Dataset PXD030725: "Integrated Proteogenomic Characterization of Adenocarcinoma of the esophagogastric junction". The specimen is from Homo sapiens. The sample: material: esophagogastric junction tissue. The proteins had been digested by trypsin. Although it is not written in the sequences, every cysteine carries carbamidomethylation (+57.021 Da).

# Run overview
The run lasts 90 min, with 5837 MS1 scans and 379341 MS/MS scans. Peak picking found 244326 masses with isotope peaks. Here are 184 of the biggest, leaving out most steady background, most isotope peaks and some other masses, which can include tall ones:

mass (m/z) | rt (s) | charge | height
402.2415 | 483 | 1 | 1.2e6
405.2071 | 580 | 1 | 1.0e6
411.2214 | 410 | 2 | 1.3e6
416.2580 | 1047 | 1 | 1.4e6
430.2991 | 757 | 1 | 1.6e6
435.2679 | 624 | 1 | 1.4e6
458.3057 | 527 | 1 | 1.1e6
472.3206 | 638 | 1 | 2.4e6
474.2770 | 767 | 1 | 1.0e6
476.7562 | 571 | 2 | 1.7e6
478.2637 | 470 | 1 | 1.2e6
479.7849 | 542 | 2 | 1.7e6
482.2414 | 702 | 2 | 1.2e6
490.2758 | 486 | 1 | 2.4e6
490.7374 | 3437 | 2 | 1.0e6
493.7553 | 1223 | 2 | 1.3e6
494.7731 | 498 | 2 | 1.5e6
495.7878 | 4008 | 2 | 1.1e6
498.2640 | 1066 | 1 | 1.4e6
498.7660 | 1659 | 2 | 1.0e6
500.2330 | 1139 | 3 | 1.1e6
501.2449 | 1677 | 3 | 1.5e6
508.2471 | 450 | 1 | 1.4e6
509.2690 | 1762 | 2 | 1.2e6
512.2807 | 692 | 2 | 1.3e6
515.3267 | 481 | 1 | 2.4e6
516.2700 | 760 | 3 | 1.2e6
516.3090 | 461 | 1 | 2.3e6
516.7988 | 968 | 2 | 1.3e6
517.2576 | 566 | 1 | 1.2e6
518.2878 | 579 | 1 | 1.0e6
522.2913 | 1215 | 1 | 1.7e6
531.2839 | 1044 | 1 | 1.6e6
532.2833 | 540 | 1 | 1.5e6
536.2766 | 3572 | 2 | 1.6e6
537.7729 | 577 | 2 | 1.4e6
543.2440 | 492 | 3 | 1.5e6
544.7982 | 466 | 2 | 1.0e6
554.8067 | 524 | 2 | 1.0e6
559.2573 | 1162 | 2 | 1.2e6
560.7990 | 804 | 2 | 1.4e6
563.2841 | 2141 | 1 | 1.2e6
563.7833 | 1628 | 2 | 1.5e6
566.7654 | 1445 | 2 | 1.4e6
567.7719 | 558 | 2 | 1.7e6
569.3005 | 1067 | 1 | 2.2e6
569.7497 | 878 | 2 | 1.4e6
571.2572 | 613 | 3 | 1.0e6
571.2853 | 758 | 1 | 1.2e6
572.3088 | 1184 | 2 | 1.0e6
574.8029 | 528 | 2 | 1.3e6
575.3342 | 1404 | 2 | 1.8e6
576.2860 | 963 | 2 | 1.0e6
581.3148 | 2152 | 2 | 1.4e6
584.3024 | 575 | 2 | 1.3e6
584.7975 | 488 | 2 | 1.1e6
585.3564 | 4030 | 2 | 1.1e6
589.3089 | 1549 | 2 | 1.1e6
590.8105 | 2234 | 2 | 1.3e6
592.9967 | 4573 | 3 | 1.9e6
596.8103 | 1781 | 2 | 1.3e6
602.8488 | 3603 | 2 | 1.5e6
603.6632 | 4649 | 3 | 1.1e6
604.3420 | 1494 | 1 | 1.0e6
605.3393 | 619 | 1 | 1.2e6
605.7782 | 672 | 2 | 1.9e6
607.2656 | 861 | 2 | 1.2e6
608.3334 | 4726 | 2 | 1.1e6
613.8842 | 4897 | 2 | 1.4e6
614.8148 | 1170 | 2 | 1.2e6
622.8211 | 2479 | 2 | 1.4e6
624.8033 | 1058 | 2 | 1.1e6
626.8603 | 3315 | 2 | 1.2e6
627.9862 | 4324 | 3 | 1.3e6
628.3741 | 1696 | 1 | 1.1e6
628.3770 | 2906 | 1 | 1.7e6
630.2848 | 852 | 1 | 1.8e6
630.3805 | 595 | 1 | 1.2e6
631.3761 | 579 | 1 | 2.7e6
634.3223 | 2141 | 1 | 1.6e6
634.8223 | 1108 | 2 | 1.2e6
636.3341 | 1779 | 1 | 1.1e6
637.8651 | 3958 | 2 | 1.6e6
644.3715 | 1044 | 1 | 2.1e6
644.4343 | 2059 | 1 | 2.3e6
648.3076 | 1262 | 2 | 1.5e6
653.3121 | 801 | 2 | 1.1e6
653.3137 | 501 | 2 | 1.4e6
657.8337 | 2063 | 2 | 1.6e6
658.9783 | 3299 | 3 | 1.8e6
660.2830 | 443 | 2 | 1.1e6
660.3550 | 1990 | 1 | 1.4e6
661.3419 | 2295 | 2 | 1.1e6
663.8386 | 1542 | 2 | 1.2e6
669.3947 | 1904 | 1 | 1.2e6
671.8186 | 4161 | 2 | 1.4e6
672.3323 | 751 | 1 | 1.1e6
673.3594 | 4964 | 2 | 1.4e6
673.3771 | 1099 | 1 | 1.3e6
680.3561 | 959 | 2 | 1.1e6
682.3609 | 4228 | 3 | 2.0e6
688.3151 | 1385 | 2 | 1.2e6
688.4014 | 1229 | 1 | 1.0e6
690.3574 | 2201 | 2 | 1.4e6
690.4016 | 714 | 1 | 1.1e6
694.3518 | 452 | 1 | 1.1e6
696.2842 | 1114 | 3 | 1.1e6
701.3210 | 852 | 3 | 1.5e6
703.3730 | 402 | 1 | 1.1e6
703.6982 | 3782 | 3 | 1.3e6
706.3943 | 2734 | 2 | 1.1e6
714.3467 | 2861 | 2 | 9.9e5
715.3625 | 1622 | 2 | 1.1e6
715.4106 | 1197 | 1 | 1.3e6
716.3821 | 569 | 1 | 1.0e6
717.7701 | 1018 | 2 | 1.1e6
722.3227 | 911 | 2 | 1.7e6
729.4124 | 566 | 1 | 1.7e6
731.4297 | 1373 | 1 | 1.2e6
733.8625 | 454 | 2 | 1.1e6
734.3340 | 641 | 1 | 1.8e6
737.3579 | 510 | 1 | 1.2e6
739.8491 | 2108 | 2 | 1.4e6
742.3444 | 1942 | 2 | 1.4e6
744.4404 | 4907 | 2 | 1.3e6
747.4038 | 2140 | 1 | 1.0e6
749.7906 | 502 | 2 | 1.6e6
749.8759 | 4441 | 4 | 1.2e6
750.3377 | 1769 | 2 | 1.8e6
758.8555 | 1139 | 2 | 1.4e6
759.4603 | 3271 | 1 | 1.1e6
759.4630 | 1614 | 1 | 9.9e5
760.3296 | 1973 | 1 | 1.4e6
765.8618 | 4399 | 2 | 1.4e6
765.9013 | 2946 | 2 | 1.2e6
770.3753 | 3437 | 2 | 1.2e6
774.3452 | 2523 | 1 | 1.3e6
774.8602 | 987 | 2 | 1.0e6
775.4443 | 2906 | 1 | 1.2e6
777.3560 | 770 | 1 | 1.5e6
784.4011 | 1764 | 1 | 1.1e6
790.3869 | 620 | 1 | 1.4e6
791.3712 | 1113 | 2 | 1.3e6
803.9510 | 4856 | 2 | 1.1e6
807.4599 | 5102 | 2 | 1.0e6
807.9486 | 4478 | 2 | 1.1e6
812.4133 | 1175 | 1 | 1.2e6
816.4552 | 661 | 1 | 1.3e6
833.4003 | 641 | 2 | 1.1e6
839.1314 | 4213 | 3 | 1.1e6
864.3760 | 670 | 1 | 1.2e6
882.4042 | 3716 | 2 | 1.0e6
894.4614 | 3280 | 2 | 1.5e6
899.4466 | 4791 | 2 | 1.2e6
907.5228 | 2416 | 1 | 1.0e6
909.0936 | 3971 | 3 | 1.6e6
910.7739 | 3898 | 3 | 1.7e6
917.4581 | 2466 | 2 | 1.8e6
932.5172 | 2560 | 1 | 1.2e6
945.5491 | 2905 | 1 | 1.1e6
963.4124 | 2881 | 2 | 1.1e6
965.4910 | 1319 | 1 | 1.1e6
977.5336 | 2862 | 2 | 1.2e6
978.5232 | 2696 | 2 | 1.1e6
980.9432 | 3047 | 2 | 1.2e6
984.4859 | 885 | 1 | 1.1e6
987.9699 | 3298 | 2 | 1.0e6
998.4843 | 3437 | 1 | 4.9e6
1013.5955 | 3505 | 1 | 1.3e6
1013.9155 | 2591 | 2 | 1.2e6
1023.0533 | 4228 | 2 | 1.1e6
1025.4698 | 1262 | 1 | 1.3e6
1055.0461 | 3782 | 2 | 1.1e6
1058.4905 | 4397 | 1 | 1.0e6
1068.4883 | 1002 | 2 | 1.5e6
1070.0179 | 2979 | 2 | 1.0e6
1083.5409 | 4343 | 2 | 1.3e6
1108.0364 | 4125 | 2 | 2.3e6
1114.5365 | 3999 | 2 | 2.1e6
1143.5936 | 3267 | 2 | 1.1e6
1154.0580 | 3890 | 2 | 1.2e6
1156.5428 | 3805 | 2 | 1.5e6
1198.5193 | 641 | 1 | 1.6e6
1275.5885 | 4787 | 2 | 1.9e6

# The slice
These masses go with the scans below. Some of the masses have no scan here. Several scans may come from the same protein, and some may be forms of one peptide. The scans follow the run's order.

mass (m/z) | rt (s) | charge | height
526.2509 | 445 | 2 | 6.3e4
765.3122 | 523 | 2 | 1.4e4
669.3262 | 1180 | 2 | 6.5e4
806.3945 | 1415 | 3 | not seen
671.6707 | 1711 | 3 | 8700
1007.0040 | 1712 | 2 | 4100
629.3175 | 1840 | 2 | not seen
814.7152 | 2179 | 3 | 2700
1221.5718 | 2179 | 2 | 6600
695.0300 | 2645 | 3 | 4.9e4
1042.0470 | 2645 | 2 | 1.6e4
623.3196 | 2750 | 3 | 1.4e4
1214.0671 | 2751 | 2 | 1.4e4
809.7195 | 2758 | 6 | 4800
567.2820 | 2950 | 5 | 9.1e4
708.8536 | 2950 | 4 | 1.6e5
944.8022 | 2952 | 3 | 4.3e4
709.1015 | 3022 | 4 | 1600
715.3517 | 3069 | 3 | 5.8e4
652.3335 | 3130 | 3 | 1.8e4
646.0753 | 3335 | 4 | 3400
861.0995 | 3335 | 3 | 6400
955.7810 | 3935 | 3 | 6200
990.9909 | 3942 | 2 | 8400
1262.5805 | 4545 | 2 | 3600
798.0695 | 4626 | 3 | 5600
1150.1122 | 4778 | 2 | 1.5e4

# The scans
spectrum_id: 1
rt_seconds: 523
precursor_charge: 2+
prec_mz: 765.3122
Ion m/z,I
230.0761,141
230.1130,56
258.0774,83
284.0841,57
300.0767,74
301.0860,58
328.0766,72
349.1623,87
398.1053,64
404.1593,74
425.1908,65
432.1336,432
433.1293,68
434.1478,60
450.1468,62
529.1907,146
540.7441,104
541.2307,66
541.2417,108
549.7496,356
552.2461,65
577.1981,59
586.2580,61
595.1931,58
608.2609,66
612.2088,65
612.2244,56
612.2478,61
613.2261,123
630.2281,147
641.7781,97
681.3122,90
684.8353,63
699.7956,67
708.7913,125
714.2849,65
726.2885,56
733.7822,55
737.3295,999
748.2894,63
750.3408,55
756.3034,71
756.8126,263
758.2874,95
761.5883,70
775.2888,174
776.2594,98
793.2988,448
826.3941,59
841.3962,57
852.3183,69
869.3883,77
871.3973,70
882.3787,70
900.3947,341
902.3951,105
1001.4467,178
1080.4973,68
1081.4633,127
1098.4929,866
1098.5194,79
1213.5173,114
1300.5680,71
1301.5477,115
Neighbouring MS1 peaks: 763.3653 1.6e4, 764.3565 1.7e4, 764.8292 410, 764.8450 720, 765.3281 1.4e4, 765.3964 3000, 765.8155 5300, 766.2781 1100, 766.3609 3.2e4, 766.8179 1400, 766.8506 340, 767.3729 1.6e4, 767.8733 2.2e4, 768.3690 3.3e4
Sequence: NDSDPTYGQQGHPN (high)
Protein: Lipoma-preferred partner (LPP, Q93052)
Fragment matches: b2 (230.08); y2 (230.11); b3-NH3 (300.08); y3-H2O (349.16); b4 (432.13); b5 (529.19); y10-H2O(2+) (540.74); y10-NH3(2+) (541.24); y10(2+) (549.75); y5 (552.25); b6-H2O (612.22); b6 (630.23); y12-H2O(2+) (641.78); y7 (737.33); precursor-H2O(2+) (756.30); b7-H2O (775.29); b7-NH3 (776.26); b7 (793.30); y8 (900.39); y9 (1001.45); y10-H2O (1080.50); y10-NH3 (1081.46); y10 (1098.49); y11 (1213.52); y12 (1300.57)

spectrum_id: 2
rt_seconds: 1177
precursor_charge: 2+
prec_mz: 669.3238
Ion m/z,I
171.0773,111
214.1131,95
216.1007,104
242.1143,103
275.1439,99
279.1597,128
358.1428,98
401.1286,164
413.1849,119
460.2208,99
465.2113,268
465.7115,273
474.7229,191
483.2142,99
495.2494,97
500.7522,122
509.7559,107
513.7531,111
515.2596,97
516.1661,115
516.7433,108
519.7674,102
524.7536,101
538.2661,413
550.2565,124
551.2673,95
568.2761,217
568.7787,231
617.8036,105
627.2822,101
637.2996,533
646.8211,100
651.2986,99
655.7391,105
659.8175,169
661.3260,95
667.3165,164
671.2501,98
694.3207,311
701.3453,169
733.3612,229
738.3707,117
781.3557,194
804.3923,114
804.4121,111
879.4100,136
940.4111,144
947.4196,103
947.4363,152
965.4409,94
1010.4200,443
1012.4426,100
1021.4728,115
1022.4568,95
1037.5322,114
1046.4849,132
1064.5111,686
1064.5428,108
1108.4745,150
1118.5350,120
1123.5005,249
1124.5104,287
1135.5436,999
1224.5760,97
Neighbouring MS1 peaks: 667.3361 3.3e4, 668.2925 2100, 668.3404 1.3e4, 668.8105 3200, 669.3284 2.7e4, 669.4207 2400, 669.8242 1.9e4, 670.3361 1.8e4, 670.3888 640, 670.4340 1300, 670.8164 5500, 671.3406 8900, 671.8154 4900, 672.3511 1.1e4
Sequence: GGHSGQLGPSSVAPS (medium)
Protein: Lipoma-preferred partner (LPP, Q93052), if the peptide is right
Fragment matches: GPS internal (242.11); b13(2+) (568.28); b13(2+) isotope (568.78); b7 (637.30); b8 (694.32); y8 (701.35); b11-H2O (947.44); b11 (965.44); b12-H2O (1046.48); b12 (1064.51); b13 (1135.54)

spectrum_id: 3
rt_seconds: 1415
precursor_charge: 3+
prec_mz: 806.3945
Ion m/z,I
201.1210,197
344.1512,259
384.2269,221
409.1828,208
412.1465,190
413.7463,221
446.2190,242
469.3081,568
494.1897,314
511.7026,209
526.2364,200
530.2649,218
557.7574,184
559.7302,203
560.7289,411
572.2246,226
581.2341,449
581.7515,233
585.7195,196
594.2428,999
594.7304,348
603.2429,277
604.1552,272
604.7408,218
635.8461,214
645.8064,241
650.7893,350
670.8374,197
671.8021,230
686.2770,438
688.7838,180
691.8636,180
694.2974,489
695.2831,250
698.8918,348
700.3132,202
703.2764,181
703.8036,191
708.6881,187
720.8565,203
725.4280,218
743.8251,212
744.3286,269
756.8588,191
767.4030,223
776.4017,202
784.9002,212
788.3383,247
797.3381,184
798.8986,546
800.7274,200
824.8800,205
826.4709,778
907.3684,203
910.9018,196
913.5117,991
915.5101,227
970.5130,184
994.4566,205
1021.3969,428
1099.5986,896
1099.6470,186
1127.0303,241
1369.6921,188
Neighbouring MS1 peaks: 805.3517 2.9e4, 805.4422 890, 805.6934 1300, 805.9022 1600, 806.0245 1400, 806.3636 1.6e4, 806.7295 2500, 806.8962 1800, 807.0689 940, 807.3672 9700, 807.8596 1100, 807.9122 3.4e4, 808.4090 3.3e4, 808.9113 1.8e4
Sequence: M(ox)ETTHSFGNPSISVSTQQPPKK (high)
Protein: Lipoma-preferred partner (LPP, Q93052)
Fragment matches: SI internal (201.12); y7(2+) (413.75); y4 (469.31); b10(2+) (559.73); b11-H2O(2+) (594.24); b11-NH3(2+) (594.73); b11(2+) (603.24); b12-H2O(2+) (650.79); b13-H2O(2+) (694.30); y13(2+) (698.89); b6 (703.28); y6 (725.43); b14-H2O(2+) (743.83); b14-NH3(2+) (744.33); precursor-NH3(3+) (800.73); y7 (826.47); b8 (907.37); b17(2+) (910.90); y8 (913.51); b9 (1021.40); y10 (1099.60); b21-H2O(2+) (1127.03)

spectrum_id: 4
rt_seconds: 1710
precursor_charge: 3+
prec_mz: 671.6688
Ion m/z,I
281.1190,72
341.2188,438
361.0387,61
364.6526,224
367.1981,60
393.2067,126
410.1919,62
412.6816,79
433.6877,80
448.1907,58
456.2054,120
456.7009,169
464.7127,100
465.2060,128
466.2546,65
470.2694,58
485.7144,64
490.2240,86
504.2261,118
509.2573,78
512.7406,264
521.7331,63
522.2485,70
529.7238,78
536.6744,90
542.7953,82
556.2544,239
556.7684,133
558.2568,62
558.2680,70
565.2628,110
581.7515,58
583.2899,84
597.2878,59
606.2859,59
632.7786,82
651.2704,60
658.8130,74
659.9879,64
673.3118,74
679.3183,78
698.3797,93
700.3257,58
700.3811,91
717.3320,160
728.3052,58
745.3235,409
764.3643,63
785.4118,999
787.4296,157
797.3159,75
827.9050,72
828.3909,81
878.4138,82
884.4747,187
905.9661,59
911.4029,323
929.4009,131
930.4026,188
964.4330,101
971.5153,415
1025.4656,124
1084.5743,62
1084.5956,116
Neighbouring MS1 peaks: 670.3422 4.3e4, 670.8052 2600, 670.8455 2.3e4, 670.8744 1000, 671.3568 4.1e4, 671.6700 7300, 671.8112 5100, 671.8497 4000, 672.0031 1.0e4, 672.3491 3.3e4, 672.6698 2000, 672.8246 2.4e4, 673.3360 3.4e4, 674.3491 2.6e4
Sequence: TTHSFGNPSISVSTQQPPK (fairly high)
Protein: Lipoma-preferred partner (LPP, Q93052)
Fragment matches: y3 (341.22); b7-NH3(2+) (364.65); y7(2+) (393.21); b8-H2O(2+) (412.68); b9-H2O(2+) (456.21); b9-NH3(2+) (456.70); b9(2+) (465.21); b10-H2O(2+) (512.74); y10(2+) (542.80); b5-H2O (556.25); b11(2+) (565.26); b12-NH3(2+) (606.29); y6 (698.38); b14-NH3(2+) (700.33); a7 (717.33); b7-NH3 (728.31); b7 (745.32); b15-NH3(2+) (764.36); y7 (785.41); b16-H2O(2+) (827.91); b16-NH3(2+) (828.39); y8 (884.47); y17(2+) (905.97); b9-H2O (911.40); b9 (929.40); y9 (971.52); b10-NH3 (1025.47); y10 (1084.60)

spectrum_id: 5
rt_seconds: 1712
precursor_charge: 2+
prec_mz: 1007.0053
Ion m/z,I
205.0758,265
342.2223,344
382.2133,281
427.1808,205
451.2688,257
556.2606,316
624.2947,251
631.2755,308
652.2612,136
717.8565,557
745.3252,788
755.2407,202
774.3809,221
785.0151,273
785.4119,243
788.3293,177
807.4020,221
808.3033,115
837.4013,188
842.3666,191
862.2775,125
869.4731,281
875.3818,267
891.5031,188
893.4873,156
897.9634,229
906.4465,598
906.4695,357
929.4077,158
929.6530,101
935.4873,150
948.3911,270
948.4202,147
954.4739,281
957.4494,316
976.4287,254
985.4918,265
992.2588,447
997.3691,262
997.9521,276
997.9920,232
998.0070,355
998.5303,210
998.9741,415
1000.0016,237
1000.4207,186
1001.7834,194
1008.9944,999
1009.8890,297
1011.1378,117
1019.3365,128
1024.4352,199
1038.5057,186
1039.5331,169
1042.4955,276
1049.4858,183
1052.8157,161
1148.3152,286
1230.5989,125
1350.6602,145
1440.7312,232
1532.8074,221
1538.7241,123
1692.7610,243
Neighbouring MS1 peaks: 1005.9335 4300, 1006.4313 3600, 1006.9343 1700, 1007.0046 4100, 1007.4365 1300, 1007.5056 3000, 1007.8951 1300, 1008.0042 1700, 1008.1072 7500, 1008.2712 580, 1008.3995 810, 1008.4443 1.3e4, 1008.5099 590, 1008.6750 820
Sequence: TTHSFGNPSISVSTQQPPK (very low)
Protein: Lipoma-preferred partner (LPP, Q93052), if the peptide is right
Fragment matches: b5-H2O (556.26); b6 (631.28); b7 (745.33); y7 (785.41); b8 (842.37); b9 (929.41); y9-NH3 (954.47); precursor-H2O(2+) (998.01); b10 (1042.50)

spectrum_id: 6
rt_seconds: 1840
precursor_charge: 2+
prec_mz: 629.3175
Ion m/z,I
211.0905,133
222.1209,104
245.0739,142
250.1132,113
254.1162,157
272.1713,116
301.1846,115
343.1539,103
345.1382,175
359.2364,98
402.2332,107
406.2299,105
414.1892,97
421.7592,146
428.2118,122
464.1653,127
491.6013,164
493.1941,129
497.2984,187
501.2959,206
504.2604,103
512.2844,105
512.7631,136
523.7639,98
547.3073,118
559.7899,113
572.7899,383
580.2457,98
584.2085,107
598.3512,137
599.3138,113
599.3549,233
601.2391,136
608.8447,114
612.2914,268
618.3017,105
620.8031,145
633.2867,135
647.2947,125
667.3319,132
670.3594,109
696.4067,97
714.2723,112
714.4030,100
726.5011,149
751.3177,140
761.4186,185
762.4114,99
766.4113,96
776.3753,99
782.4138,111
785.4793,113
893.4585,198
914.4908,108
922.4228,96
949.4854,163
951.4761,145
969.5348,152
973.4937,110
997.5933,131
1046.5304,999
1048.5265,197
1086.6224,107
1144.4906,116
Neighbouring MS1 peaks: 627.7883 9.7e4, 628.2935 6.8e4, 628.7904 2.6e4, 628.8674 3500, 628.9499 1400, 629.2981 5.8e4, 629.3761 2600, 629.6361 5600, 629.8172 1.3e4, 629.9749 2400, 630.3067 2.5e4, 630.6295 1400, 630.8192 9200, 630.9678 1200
Sequence: NPPGMYPVTGPK (high)
Protein: Lipoma-preferred partner (LPP, Q93052)
Fragment matches: y3 (301.18); y4 (402.23); y5 (501.30); y10(2+) (523.76); y6 (598.35); precursor-NH3(2+) (620.80); y7 (761.42); y9 (949.49); y10 (1046.53)

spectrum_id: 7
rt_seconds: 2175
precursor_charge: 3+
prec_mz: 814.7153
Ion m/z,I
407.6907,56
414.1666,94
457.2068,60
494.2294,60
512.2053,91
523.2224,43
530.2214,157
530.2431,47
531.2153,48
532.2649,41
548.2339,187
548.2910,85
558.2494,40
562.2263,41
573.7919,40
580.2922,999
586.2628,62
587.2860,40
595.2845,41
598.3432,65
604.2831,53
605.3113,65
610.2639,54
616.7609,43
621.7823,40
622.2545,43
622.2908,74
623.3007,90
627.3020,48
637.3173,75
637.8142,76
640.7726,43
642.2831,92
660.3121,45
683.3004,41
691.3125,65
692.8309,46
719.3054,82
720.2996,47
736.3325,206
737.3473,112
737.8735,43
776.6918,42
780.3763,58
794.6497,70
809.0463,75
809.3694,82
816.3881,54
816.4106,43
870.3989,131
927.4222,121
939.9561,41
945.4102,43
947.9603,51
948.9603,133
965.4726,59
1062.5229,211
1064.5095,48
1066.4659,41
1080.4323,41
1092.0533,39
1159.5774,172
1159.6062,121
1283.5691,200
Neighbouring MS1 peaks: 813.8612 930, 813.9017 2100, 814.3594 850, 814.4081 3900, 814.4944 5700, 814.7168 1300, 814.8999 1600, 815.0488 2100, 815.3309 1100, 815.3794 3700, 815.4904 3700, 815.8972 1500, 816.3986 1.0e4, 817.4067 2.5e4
Sequence: EPGYTPPGAGNQNPPGM(ox)YPVTGPK (fairly high)
Protein: Lipoma-preferred partner (LPP, Q93052)
Fragment matches: b5-H2O (530.22); b5 (548.23); y11-CH4SO(2+) (548.29); y11(2+) (580.29); y12(2+) (637.32); y12(2+) isotope (637.81); y13-NH3(2+) (692.83); precursor-NH3(3+) (809.05); b9 (870.40); b10 (927.42); y19(2+) (947.96); y9 (965.47); y10 (1062.52); y11 (1159.58); b13 (1283.57)

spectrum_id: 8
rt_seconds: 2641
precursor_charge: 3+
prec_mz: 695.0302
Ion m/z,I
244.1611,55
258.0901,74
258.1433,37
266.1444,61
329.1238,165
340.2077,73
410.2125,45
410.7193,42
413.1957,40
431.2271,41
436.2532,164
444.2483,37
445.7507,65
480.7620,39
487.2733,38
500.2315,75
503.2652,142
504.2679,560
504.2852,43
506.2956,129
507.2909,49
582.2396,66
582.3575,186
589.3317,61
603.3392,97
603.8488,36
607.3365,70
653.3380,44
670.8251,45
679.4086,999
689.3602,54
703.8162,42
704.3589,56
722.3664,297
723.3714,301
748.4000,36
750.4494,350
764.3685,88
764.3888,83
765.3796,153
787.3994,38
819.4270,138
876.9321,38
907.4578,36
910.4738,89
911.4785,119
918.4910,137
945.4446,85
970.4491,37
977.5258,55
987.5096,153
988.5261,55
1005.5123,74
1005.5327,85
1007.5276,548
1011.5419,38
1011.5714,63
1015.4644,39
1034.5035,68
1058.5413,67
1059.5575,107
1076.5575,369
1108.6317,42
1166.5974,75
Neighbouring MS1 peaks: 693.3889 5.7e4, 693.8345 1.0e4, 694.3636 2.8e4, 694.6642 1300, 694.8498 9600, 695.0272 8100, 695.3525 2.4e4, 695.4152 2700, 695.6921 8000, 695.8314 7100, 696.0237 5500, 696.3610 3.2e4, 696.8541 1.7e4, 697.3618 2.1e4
Sequence: KTYITDPVSAPCAPPLQPK (high)
Protein: Lipoma-preferred partner (LPP, Q93052)
Fragment matches: y2 (244.16); PC internal (258.09); VSA internal (258.14); APC internal (329.12); y6(2+) (340.21); b7(2+) (410.21); PPLQ internal (436.25); b9(2+) (503.27); y9(2+) (504.27); b4 (506.30); y5 (582.36); b5-H2O (589.33); b5 (607.34); y6 (679.41); precursor-NH3(3+) (689.36); b6-H2O (704.36); b6 (722.37); y7 (750.45); b7 (819.43); y8 (910.47); b8 (918.49); a9 (977.53); b9-H2O (987.51); b9 (1005.53); y9 (1007.53); b10-H2O (1058.54); b10 (1076.56)

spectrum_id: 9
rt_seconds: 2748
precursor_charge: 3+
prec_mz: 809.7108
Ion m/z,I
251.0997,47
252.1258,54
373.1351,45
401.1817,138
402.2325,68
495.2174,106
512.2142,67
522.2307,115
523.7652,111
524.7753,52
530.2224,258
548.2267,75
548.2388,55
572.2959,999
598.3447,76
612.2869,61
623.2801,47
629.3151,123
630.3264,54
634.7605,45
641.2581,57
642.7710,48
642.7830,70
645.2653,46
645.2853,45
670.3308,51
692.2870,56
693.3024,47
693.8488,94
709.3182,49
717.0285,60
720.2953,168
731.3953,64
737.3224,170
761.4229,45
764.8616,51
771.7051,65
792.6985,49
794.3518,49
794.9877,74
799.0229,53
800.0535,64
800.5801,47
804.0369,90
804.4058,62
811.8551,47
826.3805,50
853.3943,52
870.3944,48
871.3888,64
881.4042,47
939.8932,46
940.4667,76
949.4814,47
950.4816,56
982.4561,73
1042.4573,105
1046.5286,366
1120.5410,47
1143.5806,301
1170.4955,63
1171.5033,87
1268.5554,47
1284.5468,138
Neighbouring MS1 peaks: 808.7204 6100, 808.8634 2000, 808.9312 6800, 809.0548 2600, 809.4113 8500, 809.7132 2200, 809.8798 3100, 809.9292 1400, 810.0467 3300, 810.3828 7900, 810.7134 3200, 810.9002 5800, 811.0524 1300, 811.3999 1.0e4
Relative to scan 7, this peptide measures about 15.01 Da lighter. Shared peaks include scan 7's b5 and b9. Moved by the same mass, divided by the ion's charge: scan 7's y19(2+) to 940.47.
Sequence: EPGYTPPGAGN(deam)QNPPGMYPVTGPK (medium) or EPGYTPPGAGNQ(deam)NPPGMYPVTGPK (very low)
The fragments leave the site open.
Protein: Lipoma-preferred partner (LPP, Q93052)
Fragment matches (top candidate): y4 (402.23); PPGAGN(deam) internal (495.22); y10(2+) (523.77); b5-H2O (530.22); b5 (548.24); y11(2+) (572.30); y6 (598.34); y12(2+) (629.32); b6 (645.29); y7 (761.42); precursor-NH3(3+) (804.04); b9 (870.39); y19(2+) (940.47); y9 (949.48); y9 isotope (950.48); y20-NH3(2+) (982.46); b11 (1042.46); y10 (1046.53); y11 (1143.58); b12 (1170.50); b12 isotope (1171.50); b13 (1284.55)

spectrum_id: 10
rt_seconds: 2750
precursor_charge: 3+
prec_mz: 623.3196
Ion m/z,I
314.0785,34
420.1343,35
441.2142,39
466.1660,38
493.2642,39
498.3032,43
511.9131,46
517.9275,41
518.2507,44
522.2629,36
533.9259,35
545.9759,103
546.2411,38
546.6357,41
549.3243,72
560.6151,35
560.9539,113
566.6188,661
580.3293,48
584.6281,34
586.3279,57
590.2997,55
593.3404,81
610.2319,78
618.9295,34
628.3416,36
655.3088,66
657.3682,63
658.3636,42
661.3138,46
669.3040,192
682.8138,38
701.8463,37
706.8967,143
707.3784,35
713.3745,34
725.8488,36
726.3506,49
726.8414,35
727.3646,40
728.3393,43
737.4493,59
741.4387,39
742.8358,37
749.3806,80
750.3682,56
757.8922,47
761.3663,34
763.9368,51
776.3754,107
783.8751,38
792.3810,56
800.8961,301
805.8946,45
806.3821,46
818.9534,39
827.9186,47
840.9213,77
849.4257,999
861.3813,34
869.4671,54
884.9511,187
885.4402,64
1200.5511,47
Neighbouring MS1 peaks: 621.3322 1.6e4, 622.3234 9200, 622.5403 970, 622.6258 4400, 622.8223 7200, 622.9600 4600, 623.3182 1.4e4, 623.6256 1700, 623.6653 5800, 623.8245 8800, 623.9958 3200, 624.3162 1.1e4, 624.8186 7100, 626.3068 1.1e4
Sequence: VAPSFRPEDELEHLTK (fairly high)
Protein: Lipoma-preferred partner (LPP, Q93052)
Fragment matches: y4 (498.30); y14(3+) (566.62); y15(3+) (590.30); b6 (658.36); y13-NH3(2+) (792.38); y13(2+) (800.90); y14-NH3(2+) (840.92); y14(2+) (849.43); y7 (869.47); y15(2+) (884.95)

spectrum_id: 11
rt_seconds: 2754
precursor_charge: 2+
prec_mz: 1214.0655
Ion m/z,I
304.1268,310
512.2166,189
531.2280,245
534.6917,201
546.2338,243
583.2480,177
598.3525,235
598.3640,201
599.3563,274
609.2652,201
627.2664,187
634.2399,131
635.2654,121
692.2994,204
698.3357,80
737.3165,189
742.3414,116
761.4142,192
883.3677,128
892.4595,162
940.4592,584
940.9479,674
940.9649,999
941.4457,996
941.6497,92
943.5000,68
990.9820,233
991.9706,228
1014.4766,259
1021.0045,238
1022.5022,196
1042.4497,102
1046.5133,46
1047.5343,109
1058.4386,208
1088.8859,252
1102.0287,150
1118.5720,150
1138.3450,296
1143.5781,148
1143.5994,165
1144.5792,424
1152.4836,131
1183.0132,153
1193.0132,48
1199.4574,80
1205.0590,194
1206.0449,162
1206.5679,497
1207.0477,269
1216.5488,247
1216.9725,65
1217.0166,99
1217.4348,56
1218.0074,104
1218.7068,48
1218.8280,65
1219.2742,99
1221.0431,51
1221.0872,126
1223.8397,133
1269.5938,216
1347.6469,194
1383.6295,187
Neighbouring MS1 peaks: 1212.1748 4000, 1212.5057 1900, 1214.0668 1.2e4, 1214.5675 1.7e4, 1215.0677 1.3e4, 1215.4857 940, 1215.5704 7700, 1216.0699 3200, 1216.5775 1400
Compared with scan 6, the neutral mass is about 1169.50 Da heavier. Shared peaks include scan 6's y6, y7 and y10.
Sequence: EPGYTPPGAGN(deam)QNPPGMYPVTGPK (low) or EPGYTPPGAGNQN(deam)PPGMYPVTGPK (very low)
The fragments leave the site open.
Protein: Lipoma-preferred partner (LPP, Q93052), if the peptide is right
Fragment matches (top candidate): y6 (598.35); b6-H2O (627.27); b7 (742.34); y7 (761.41); y8 (892.46); y19(2+) (940.46); y19(2+) isotope (940.96); y20(2+) (990.98); b11 (1042.45); y10 (1046.51); y11 (1143.58); b12-H2O (1152.48); precursor-H2O(2+) (1205.06)

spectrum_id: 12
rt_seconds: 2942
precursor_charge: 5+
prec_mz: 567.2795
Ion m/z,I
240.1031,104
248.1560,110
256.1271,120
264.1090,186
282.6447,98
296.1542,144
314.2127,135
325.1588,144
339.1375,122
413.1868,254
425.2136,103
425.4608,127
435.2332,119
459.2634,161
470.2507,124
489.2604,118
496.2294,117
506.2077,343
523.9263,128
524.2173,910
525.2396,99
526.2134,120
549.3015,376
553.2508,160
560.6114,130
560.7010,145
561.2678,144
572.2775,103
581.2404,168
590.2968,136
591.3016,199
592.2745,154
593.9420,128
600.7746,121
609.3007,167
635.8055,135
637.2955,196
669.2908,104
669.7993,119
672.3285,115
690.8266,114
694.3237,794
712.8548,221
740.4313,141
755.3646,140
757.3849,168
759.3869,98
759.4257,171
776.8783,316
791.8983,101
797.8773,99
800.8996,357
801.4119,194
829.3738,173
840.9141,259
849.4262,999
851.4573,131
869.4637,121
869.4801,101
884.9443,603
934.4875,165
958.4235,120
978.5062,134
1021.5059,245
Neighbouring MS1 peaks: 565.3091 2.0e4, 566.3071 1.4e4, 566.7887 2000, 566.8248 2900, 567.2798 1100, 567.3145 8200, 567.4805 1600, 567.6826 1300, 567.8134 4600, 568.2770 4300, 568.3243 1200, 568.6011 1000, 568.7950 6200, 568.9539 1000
Against scan 10, this peptide measures about 964.42 Da heavier. The peaks in common include that scan's y7, y13(2+), y14(2+), y15(2+) and y15(3+).
Sequence: GGHSGQLGPSSVAPSFRPEDELEHLTK (high)
Protein: Lipoma-preferred partner (LPP, Q93052)
Fragment matches: y2 (248.16); APS internal (256.13); b4 (339.14); y7(2+) (435.23); b6-H2O (506.21); b6 (524.22); y15(3+) (590.30); b7 (637.30); b8 (694.32); y6 (740.43); y12(2+) (757.38); y13-H2O(2+) (791.90); y13(2+) (800.90); y14-NH3(2+) (840.91); y14(2+) (849.43); y7-H2O (851.46); y7 (869.48); y15(2+) (884.94); y16(2+) (934.49); y18(2+) (1021.51)

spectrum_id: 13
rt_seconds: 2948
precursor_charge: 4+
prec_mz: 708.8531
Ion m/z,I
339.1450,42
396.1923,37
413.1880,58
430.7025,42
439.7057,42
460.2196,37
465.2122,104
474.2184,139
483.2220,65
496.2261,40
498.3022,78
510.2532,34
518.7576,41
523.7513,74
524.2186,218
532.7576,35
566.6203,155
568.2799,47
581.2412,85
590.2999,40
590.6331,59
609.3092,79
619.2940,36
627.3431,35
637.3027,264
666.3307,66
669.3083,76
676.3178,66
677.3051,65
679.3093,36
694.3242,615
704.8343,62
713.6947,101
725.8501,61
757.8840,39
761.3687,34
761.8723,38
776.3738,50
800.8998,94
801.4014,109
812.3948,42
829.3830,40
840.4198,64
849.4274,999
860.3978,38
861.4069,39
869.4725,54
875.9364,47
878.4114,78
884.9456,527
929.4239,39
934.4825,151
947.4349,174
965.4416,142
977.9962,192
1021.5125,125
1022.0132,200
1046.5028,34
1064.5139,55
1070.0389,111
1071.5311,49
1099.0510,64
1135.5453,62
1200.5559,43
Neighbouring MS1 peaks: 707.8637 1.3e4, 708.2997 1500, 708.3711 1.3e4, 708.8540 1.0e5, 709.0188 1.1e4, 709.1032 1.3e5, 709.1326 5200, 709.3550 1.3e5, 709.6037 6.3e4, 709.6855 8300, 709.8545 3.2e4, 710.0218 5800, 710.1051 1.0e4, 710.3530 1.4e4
The same neutral mass as scan 12, in a different charge state and at about the same time. Shared peaks include that scan's b8, y7, y13(2+), y14(2+), y15(2+), y15(3+), y16(2+) and y18(2+).
Sequence: GGHSGQLGPSSVAPSFRPEDELEHLTK (high)
Protein: Lipoma-preferred partner (LPP, Q93052)
Fragment matches: b4 (339.15); b9(2+) (396.19); b10-H2O(2+) (430.70); b10(2+) (439.71); b11-H2O(2+) (474.22); b11(2+) (483.22); a6 (496.23); y4 (498.30); b12-H2O(2+) (523.75); b6 (524.22); b12(2+) (532.76); y14(3+) (566.62); b13(2+) (568.28); y15(3+) (590.30); y15(3+) isotope (590.63); a7 (609.31); b7-H2O (619.29); y5 (627.34); b7 (637.30); a8 (666.33); b8-H2O (676.32); b8-NH3 (677.31); b8 (694.32); y19(3+) (713.69); y13(2+) (800.90); y13(2+) isotope (801.40); y14-H2O(2+) (840.42); y14(2+) (849.43); b10-H2O (860.40); b10-H2O isotope (861.41); y7 (869.47); y15-H2O(2+) (875.94); b10 (878.41); y15(2+) (884.95); y16(2+) (934.48); b11-H2O (947.43); b11 (965.44); y17(2+) (978.00); y18(2+) (1021.51); y18(2+) isotope (1022.01); b12-H2O (1046.50); b12 (1064.51); y19(2+) (1070.04); b13 (1135.55)

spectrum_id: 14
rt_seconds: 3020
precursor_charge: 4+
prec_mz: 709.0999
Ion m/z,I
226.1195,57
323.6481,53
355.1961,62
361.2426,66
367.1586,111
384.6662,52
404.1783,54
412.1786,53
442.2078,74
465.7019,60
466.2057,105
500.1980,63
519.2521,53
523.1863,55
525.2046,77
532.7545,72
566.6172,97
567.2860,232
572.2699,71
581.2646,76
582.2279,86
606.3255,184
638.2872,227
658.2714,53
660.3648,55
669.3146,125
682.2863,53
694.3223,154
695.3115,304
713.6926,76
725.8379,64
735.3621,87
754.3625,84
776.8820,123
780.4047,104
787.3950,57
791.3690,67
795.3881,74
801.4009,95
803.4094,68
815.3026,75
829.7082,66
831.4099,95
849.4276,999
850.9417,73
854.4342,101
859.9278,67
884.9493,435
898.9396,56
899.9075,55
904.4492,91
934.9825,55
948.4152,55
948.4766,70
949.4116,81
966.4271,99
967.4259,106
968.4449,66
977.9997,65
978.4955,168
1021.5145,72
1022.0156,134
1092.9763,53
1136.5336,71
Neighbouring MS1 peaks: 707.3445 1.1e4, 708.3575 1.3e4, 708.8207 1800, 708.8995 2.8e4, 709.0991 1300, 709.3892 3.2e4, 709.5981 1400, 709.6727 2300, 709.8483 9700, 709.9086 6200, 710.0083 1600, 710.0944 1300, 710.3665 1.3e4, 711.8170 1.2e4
Against scan 13, this peptide measures about 0.99 Da heavier. Shared peaks include that scan's y14(2+), y14(3+), y15(2+), y17(2+), y18(2+) and y19(3+). Moved by the same mass: scan 13's b6 to 525.20, b7 to 638.29, b8 to 695.31, b11 to 966.43, b13 to 1136.53.
Sequence: GGHSGQ(deam)LGPSSVAPSFRPEDELEHLTK (medium)
Protein: Lipoma-preferred partner (LPP, Q93052), if the peptide is right
Fragment matches: LGPS internal (355.20); y3 (361.24); b6 (525.20); y14(3+) (566.62); b7 (638.29); b8 (695.31); y19(3+) (713.69); b16-NH3(2+) (725.84); y14(2+) (849.43); y15(2+) (884.95); b11-H2O (948.42); b11-NH3 (949.41); b11 (966.43); b11 isotope (967.43); y17(2+) (978.00); y18(2+) (1021.51); y18(2+) isotope (1022.02); b13 (1136.53)

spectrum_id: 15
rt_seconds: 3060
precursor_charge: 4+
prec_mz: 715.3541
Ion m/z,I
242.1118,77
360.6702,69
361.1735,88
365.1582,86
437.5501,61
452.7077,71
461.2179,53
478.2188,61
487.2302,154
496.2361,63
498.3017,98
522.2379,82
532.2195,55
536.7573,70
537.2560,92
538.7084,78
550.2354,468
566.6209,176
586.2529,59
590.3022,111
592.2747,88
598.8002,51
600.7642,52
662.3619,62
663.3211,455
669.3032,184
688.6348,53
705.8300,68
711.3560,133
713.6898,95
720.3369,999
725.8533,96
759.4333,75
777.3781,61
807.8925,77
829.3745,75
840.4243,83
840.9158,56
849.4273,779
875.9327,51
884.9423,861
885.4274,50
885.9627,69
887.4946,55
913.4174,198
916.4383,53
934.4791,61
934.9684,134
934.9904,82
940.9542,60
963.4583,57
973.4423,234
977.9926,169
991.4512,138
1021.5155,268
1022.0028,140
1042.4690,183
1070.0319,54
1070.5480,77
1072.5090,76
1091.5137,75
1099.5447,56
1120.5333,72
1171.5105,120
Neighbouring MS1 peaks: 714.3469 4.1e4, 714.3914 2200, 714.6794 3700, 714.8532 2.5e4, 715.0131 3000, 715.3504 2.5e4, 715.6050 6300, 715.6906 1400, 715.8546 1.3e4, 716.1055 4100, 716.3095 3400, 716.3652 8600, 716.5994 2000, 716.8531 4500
Sequence: (+26)-GGHSGQLGPSSVAPSFRPEDELEHLTK (very low)
Protein: Lipoma-preferred partner (LPP, Q93052), if the peptide is right
Fragment matches: GPS internal (242.11); b8(2+) (360.67); b4 (365.16); b11-H2O(2+) (487.23); b11(2+) (496.24); y4 (498.30); a6 (522.24); b6-H2O (532.22); b12-H2O(2+) (536.76); b12-NH3(2+) (537.26); b6 (550.24); y14(3+) (566.62); y15(3+) (590.30); b7 (663.32); y19(3+) (713.69); b8 (720.34); y14-H2O(2+) (840.42); y14-NH3(2+) (840.92); y14(2+) (849.43); y15-H2O(2+) (875.93); y15(2+) (884.94); y16(2+) (934.48); a11 (963.46); b11-H2O (973.44); y17(2+) (977.99); b11 (991.45); y18(2+) (1021.52); y19(2+) (1070.03); b12-H2O (1072.51)

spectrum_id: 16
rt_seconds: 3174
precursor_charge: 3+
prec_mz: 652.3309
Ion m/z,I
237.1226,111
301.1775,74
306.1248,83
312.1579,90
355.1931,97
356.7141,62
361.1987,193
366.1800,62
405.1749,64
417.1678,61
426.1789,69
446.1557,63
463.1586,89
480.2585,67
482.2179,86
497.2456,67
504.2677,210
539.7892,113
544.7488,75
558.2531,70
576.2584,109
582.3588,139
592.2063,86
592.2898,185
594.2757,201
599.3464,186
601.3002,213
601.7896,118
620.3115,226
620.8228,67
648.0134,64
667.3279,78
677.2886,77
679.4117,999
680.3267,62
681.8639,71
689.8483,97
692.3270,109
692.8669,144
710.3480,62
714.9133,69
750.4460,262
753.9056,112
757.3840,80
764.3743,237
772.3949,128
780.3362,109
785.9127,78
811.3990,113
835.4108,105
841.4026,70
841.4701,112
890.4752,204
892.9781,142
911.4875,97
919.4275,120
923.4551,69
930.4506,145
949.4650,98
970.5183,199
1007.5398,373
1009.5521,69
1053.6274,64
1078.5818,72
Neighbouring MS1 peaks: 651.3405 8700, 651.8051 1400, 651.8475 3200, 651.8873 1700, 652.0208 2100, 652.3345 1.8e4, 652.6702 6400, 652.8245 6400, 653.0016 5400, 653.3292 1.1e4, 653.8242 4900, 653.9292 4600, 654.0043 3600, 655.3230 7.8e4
Compared with scan 8, the neutral mass is about 128.10 Da lighter. Shared peaks include that scan's y5, y6, y7, y9 and y9(2+). Shifted by that mass: scan 8's b6 to 594.28 (b5 here).
Sequence: TYITDPVSAPCAPPLQPK (fairly high)
Protein: Lipoma-preferred partner (LPP, Q93052)
Fragment matches: a2 (237.12); y3-NH3 (355.19); PCAP internal (426.18); y9(2+) (504.27); y10(2+) (539.79); b5-H2O (576.26); y5 (582.36); b5 (594.28); y6 (679.41); y7 (750.45); b7-H2O (772.39); b9-H2O (930.45); y9 (1007.54); y10 (1078.58)
Likely also present: M(ox)WEELPEVVR [z=2] - b4 (592.21); y5 (599.35); y7 (841.47); y8 (970.52)

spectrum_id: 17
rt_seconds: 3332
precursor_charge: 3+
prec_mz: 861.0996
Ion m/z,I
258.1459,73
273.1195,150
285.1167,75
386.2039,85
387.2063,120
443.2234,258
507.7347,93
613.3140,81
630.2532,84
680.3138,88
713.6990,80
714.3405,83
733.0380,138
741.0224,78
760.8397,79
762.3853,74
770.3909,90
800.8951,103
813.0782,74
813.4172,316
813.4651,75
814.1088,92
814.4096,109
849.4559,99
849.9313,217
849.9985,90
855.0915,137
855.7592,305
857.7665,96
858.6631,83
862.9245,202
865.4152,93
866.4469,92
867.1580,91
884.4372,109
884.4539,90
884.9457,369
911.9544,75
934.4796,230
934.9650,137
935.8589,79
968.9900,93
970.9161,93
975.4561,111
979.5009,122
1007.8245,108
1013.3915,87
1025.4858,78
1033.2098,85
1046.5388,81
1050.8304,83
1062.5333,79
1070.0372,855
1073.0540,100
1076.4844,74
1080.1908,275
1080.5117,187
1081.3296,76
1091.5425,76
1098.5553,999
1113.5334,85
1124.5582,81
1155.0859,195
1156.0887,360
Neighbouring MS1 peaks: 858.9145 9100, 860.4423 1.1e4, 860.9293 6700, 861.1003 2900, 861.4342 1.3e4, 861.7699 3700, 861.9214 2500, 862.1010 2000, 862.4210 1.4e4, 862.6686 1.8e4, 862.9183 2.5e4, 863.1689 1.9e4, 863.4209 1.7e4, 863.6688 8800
Against scan 12, this peptide measures about 251.08 Da lighter. The peaks in common include that scan's y13(2+), y15(2+) and y16(2+). Moved by the same mass: scan 12's b7 to 386.20 (b4 here).
Sequence: SGQLGPSSVAPSFRPEDELEHLTK (fairly high)
Protein: Lipoma-preferred partner (LPP, Q93052)
Fragment matches: SVA internal (258.15); b3 (273.12); b4 (386.20); b5 (443.22); b8 (714.34); y21(3+) (770.39); y13(2+) (800.90); y22(3+) (813.08); b9 (813.42); precursor-H2O(3+) (855.09); b10-H2O (866.45); b10 (884.45); y15(2+) (884.95); y16(2+) (934.48); b19-H2O(2+) (968.99); y19(2+) (1070.04); y20(2+) (1098.56); y9 (1113.53); y21(2+) (1155.09)

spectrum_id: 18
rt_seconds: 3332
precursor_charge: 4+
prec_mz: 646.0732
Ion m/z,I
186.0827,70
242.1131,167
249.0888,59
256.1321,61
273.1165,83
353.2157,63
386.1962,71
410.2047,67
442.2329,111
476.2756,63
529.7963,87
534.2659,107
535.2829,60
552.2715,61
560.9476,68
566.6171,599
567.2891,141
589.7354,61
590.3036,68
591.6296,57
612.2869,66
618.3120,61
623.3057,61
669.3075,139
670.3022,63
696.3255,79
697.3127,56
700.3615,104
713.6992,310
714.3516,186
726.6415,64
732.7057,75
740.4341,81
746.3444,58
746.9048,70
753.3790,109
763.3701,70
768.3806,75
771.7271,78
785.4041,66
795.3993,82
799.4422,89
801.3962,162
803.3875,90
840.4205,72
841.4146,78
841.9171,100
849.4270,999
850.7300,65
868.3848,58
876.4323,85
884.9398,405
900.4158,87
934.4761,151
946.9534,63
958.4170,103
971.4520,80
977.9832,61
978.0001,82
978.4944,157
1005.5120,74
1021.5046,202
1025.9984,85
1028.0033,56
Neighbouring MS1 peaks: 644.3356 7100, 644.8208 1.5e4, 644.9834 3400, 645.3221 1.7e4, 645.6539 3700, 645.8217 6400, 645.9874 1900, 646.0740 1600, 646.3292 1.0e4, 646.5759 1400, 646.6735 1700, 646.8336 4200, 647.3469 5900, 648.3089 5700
The same neutral mass as scan 17, in a different charge state and at about the same time. Shared peaks include scan 17's b3, b4, b8, y15(2+) and y16(2+).
Sequence: SGQLGPSSVAPSFRPEDELEHLTK (fairly high)
Protein: Lipoma-preferred partner (LPP, Q93052)
Fragment matches: GPS internal (242.11); b3 (273.12); b4 (386.20); y13(3+) (534.27); y14(3+) (566.62); y15(3+) (590.30); b8-H2O (696.33); b8-NH3 (697.31); y19(3+) (713.70); b8 (714.35); y20(3+) (732.71); y6 (740.43); b9-H2O (795.40); y14-H2O(2+) (840.42); y14(2+) (849.43); y15-NH3(2+) (876.43); y15(2+) (884.94); y16(2+) (934.48); b19(2+) (977.98); y17(2+) (978.00); y17(2+) isotope (978.49); y18(2+) (1021.50)

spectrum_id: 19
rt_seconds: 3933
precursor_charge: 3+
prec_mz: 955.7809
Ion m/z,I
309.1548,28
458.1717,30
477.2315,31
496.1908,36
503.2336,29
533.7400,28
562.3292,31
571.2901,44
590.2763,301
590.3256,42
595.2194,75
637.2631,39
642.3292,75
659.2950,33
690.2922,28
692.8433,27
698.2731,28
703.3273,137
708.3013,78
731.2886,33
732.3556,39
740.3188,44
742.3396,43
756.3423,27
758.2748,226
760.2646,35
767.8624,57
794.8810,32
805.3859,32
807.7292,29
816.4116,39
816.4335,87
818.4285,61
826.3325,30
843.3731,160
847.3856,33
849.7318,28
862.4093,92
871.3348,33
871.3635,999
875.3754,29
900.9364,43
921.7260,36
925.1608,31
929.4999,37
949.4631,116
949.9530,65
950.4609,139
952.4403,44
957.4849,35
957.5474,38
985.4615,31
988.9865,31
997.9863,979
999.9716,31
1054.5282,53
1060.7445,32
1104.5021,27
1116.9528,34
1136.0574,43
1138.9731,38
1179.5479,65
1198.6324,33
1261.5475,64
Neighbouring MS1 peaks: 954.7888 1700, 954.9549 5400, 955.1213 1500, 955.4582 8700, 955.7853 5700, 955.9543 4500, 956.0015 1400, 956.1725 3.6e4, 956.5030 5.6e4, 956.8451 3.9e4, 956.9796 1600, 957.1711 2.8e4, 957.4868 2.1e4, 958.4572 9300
Sequence: GGMDYAYIPPPGLQPEPGYGYAPNQGR (fairly high)
Protein: Lipoma-preferred partner (LPP, Q93052)
Fragment matches: y5 (571.29); y11(2+) (590.28); PPPGLQ internal (590.33); b6 (595.22); y6 (642.33); y13(2+) (703.33); b7 (758.27); y7 (805.39); a8 (843.37); y8 (862.41); b8 (871.36); y17(2+) (900.94); y18(2+) (949.46); y19-H2O(2+) (988.99); y19(2+) (997.99); y20(2+) (1054.53); y21(2+) (1136.06); y11 (1179.55)

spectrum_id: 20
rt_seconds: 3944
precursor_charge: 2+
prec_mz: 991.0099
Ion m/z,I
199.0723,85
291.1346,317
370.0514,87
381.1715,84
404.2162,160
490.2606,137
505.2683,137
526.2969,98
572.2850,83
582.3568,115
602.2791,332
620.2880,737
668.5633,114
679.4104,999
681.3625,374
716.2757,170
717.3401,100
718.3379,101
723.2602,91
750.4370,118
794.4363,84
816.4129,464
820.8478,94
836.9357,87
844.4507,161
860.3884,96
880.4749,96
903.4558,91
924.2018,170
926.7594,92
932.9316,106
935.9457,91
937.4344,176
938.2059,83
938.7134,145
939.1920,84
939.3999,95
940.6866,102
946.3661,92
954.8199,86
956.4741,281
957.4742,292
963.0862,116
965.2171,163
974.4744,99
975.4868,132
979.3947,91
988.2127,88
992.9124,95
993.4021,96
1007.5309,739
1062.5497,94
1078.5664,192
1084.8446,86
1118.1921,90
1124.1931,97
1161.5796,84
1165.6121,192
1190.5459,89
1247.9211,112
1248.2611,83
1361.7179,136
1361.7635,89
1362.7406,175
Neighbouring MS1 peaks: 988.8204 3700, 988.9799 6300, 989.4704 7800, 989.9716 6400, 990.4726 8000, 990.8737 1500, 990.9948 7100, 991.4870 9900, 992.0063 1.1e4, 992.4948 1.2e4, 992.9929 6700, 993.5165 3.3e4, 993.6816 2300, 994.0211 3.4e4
Against scan 16, the neutral mass is about 26.03 Da heavier. Recurring here: that scan's y5, y6, y7, y9 and y10.
Sequence: (+26)-TYITDPVSAPCAPPLQPK (fairly high)
Protein: Lipoma-preferred partner (LPP, Q93052)
Fragment matches: b2 (291.13); b3 (404.22); b4 (505.27); y5 (582.36); b5-H2O (602.28); b5 (620.29); y6 (679.41); y13(2+) (681.36); b6 (717.34); y7 (750.44); b7 (816.41); y16-H2O(2+) (836.94); b8 (903.46); b9-H2O (956.47); b9-H2O isotope (957.47); b9 (974.47); y9 (1007.53); y10 (1078.57); y11 (1165.61); y13 (1361.72)

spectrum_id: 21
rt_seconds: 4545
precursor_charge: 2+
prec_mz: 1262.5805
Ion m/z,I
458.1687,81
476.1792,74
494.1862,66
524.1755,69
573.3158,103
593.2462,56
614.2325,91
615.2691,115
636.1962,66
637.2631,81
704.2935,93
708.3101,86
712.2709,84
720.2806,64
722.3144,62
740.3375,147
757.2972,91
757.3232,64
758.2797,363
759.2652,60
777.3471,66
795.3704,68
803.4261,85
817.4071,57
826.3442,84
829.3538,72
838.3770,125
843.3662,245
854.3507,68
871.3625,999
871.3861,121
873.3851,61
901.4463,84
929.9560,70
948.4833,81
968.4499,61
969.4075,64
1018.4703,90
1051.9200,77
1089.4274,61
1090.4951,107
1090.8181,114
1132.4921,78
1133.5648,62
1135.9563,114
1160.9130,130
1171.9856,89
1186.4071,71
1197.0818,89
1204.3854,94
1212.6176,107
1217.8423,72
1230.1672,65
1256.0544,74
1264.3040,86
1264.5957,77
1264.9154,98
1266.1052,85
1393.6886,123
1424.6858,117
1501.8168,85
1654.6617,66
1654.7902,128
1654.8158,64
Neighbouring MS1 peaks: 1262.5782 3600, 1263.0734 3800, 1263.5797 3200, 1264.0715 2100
Sequence: GGMDYAYIPPPGLQPEPGYGYAPN (very low) or TLEYNQYEVRNAATMMWFEK (very low)
The fragments do not clearly separate these candidates.
Protein: Lipoma-preferred partner (LPP, Q93052), if the peptide is right
Fragment matches (top candidate): b5 (524.18); b7 (758.28); y8 (838.38); a8 (843.37); b8 (871.36)

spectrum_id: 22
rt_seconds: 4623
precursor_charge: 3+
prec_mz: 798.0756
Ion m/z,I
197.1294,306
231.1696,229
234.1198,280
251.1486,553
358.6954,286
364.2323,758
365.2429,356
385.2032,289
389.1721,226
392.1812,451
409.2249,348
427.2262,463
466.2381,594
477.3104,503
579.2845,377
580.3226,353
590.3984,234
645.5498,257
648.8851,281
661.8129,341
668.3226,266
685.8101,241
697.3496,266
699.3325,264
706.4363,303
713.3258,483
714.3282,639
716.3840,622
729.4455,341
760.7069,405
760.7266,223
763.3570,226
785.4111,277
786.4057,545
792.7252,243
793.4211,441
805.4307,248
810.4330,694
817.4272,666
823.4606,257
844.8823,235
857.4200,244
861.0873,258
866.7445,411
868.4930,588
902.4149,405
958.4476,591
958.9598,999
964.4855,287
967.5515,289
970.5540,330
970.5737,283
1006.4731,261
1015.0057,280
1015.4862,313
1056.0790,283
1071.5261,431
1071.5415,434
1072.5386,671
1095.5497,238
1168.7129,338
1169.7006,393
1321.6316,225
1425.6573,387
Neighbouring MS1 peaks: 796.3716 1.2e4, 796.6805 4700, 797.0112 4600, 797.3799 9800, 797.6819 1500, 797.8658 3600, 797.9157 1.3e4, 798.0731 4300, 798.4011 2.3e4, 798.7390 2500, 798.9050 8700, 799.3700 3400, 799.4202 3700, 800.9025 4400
Sequence: LHLILDYVSGGEMFTHLYQR (high)
Protein: Ribosomal protein S6 kinase alpha-4 (RPS6KA4, O75676)
Fragment matches: b2 (251.15); y5(2+) (358.70); b3 (364.23); LDY internal (392.18); y6(2+) (409.22); y3 (466.24); b4 (477.31); b5 (590.40); y12(2+) (713.33); y5 (716.38); y6 (817.43); b7 (868.49); y16(2+) (958.45); y7 (964.49); b8 (967.55); y17-NH3(2+) (1006.47); y17(2+) (1015.01); y18(2+) (1071.54); y8 (1095.55); y12 (1425.66)

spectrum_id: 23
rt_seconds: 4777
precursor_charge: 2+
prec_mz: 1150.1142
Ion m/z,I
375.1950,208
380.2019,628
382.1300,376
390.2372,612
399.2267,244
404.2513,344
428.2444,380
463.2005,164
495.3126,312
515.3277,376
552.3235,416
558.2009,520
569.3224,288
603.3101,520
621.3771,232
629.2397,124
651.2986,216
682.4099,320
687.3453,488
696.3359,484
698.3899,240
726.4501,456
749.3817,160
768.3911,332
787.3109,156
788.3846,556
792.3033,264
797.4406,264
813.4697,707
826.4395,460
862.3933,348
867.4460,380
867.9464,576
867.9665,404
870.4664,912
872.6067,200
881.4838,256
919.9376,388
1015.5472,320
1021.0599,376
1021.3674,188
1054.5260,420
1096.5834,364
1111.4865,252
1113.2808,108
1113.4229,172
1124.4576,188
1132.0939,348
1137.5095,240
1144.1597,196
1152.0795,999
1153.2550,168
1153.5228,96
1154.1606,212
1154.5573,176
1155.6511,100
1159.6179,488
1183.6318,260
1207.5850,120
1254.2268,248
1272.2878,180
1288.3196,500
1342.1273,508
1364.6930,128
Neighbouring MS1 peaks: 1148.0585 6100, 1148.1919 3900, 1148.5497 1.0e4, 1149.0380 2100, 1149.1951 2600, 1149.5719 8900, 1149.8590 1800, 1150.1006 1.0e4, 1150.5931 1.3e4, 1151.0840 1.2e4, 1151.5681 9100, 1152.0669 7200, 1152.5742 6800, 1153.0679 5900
Sequence: LENVLLDSEGHIVLTDFGLSK (fairly high)
Protein: Ribosomal protein S6 kinase alpha-4 (RPS6KA4, O75676)
Fragment matches: y4 (404.25); b5 (569.32); b6 (682.41); y7-H2O (749.38); b7 (797.44); b8-NH3 (867.45); b11 (1207.59)

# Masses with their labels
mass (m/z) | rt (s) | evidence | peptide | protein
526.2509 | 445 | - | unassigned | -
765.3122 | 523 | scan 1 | NDSDPTYGQQGHPN | LPP
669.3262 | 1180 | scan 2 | GGHSGQLGPSSVAPS (uncertain) | LPP, if the peptide is right
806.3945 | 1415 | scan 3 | M(ox)ETTHSFGNPSISVSTQQPPKK | LPP
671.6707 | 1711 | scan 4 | TTHSFGNPSISVSTQQPPK | LPP
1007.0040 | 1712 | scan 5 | TTHSFGNPSISVSTQQPPK (only a guess) | LPP, if the peptide is right
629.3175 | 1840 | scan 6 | NPPGMYPVTGPK | LPP
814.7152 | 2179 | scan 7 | EPGYTPPGAGNQNPPGM(ox)YPVTGPK | LPP
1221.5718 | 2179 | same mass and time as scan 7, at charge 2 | EPGYTPPGAGNQNPPGM(ox)YPVTGPK | LPP
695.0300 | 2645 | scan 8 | KTYITDPVSAPCAPPLQPK | LPP
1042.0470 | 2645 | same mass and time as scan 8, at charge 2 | KTYITDPVSAPCAPPLQPK | LPP
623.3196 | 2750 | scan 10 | VAPSFRPEDELEHLTK | LPP
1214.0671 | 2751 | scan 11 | EPGYTPPGAGN(deam)QNPPGMYPVTGPK (uncertain) | LPP, if the peptide is right
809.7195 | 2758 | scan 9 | EPGYTPPGAGN(deam)QNPPGMYPVTGPK (site uncertain) | LPP
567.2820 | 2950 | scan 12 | GGHSGQLGPSSVAPSFRPEDELEHLTK | LPP
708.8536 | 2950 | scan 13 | GGHSGQLGPSSVAPSFRPEDELEHLTK | LPP
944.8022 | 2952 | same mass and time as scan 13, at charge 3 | GGHSGQLGPSSVAPSFRPEDELEHLTK | LPP
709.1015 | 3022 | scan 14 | GGHSGQ(deam)LGPSSVAPSFRPEDELEHLTK (uncertain) | LPP, if the peptide is right
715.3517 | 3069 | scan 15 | (+26)-GGHSGQLGPSSVAPSFRPEDELEHLTK (only a guess) | LPP, if the peptide is right
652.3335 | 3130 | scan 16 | TYITDPVSAPCAPPLQPK | LPP
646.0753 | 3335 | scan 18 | SGQLGPSSVAPSFRPEDELEHLTK | LPP
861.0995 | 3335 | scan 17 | SGQLGPSSVAPSFRPEDELEHLTK | LPP
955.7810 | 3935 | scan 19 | GGMDYAYIPPPGLQPEPGYGYAPNQGR | LPP
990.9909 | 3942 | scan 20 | (+26)-TYITDPVSAPCAPPLQPK | LPP
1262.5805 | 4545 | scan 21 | GGMDYAYIPPPGLQPEPGYGYAPN (only a guess) | LPP, if the peptide is right
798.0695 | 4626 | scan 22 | LHLILDYVSGGEMFTHLYQR | RPS6KA4
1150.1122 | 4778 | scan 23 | LENVLLDSEGHIVLTDFGLSK | RPS6KA4

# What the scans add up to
- Scans 1, 3, 4, 6, 7, 8, 9, 10, 12, 13, 16, 17, 18, 19 and 20: 11 peptides of Lipoma-preferred partner (LPP, Q93052). These scans cover residues 23-44, 269-295, 311-324 and 329-398 of its 612 residues. Scans 2, 5, 11, 14, 15 and 21 may belong here too.
- Scans 22 and 23: 2 peptides of Ribosomal protein S6 kinase alpha-4 (RPS6KA4, O75676). These scans cover residues 111-130 and 164-184 of its 772 residues.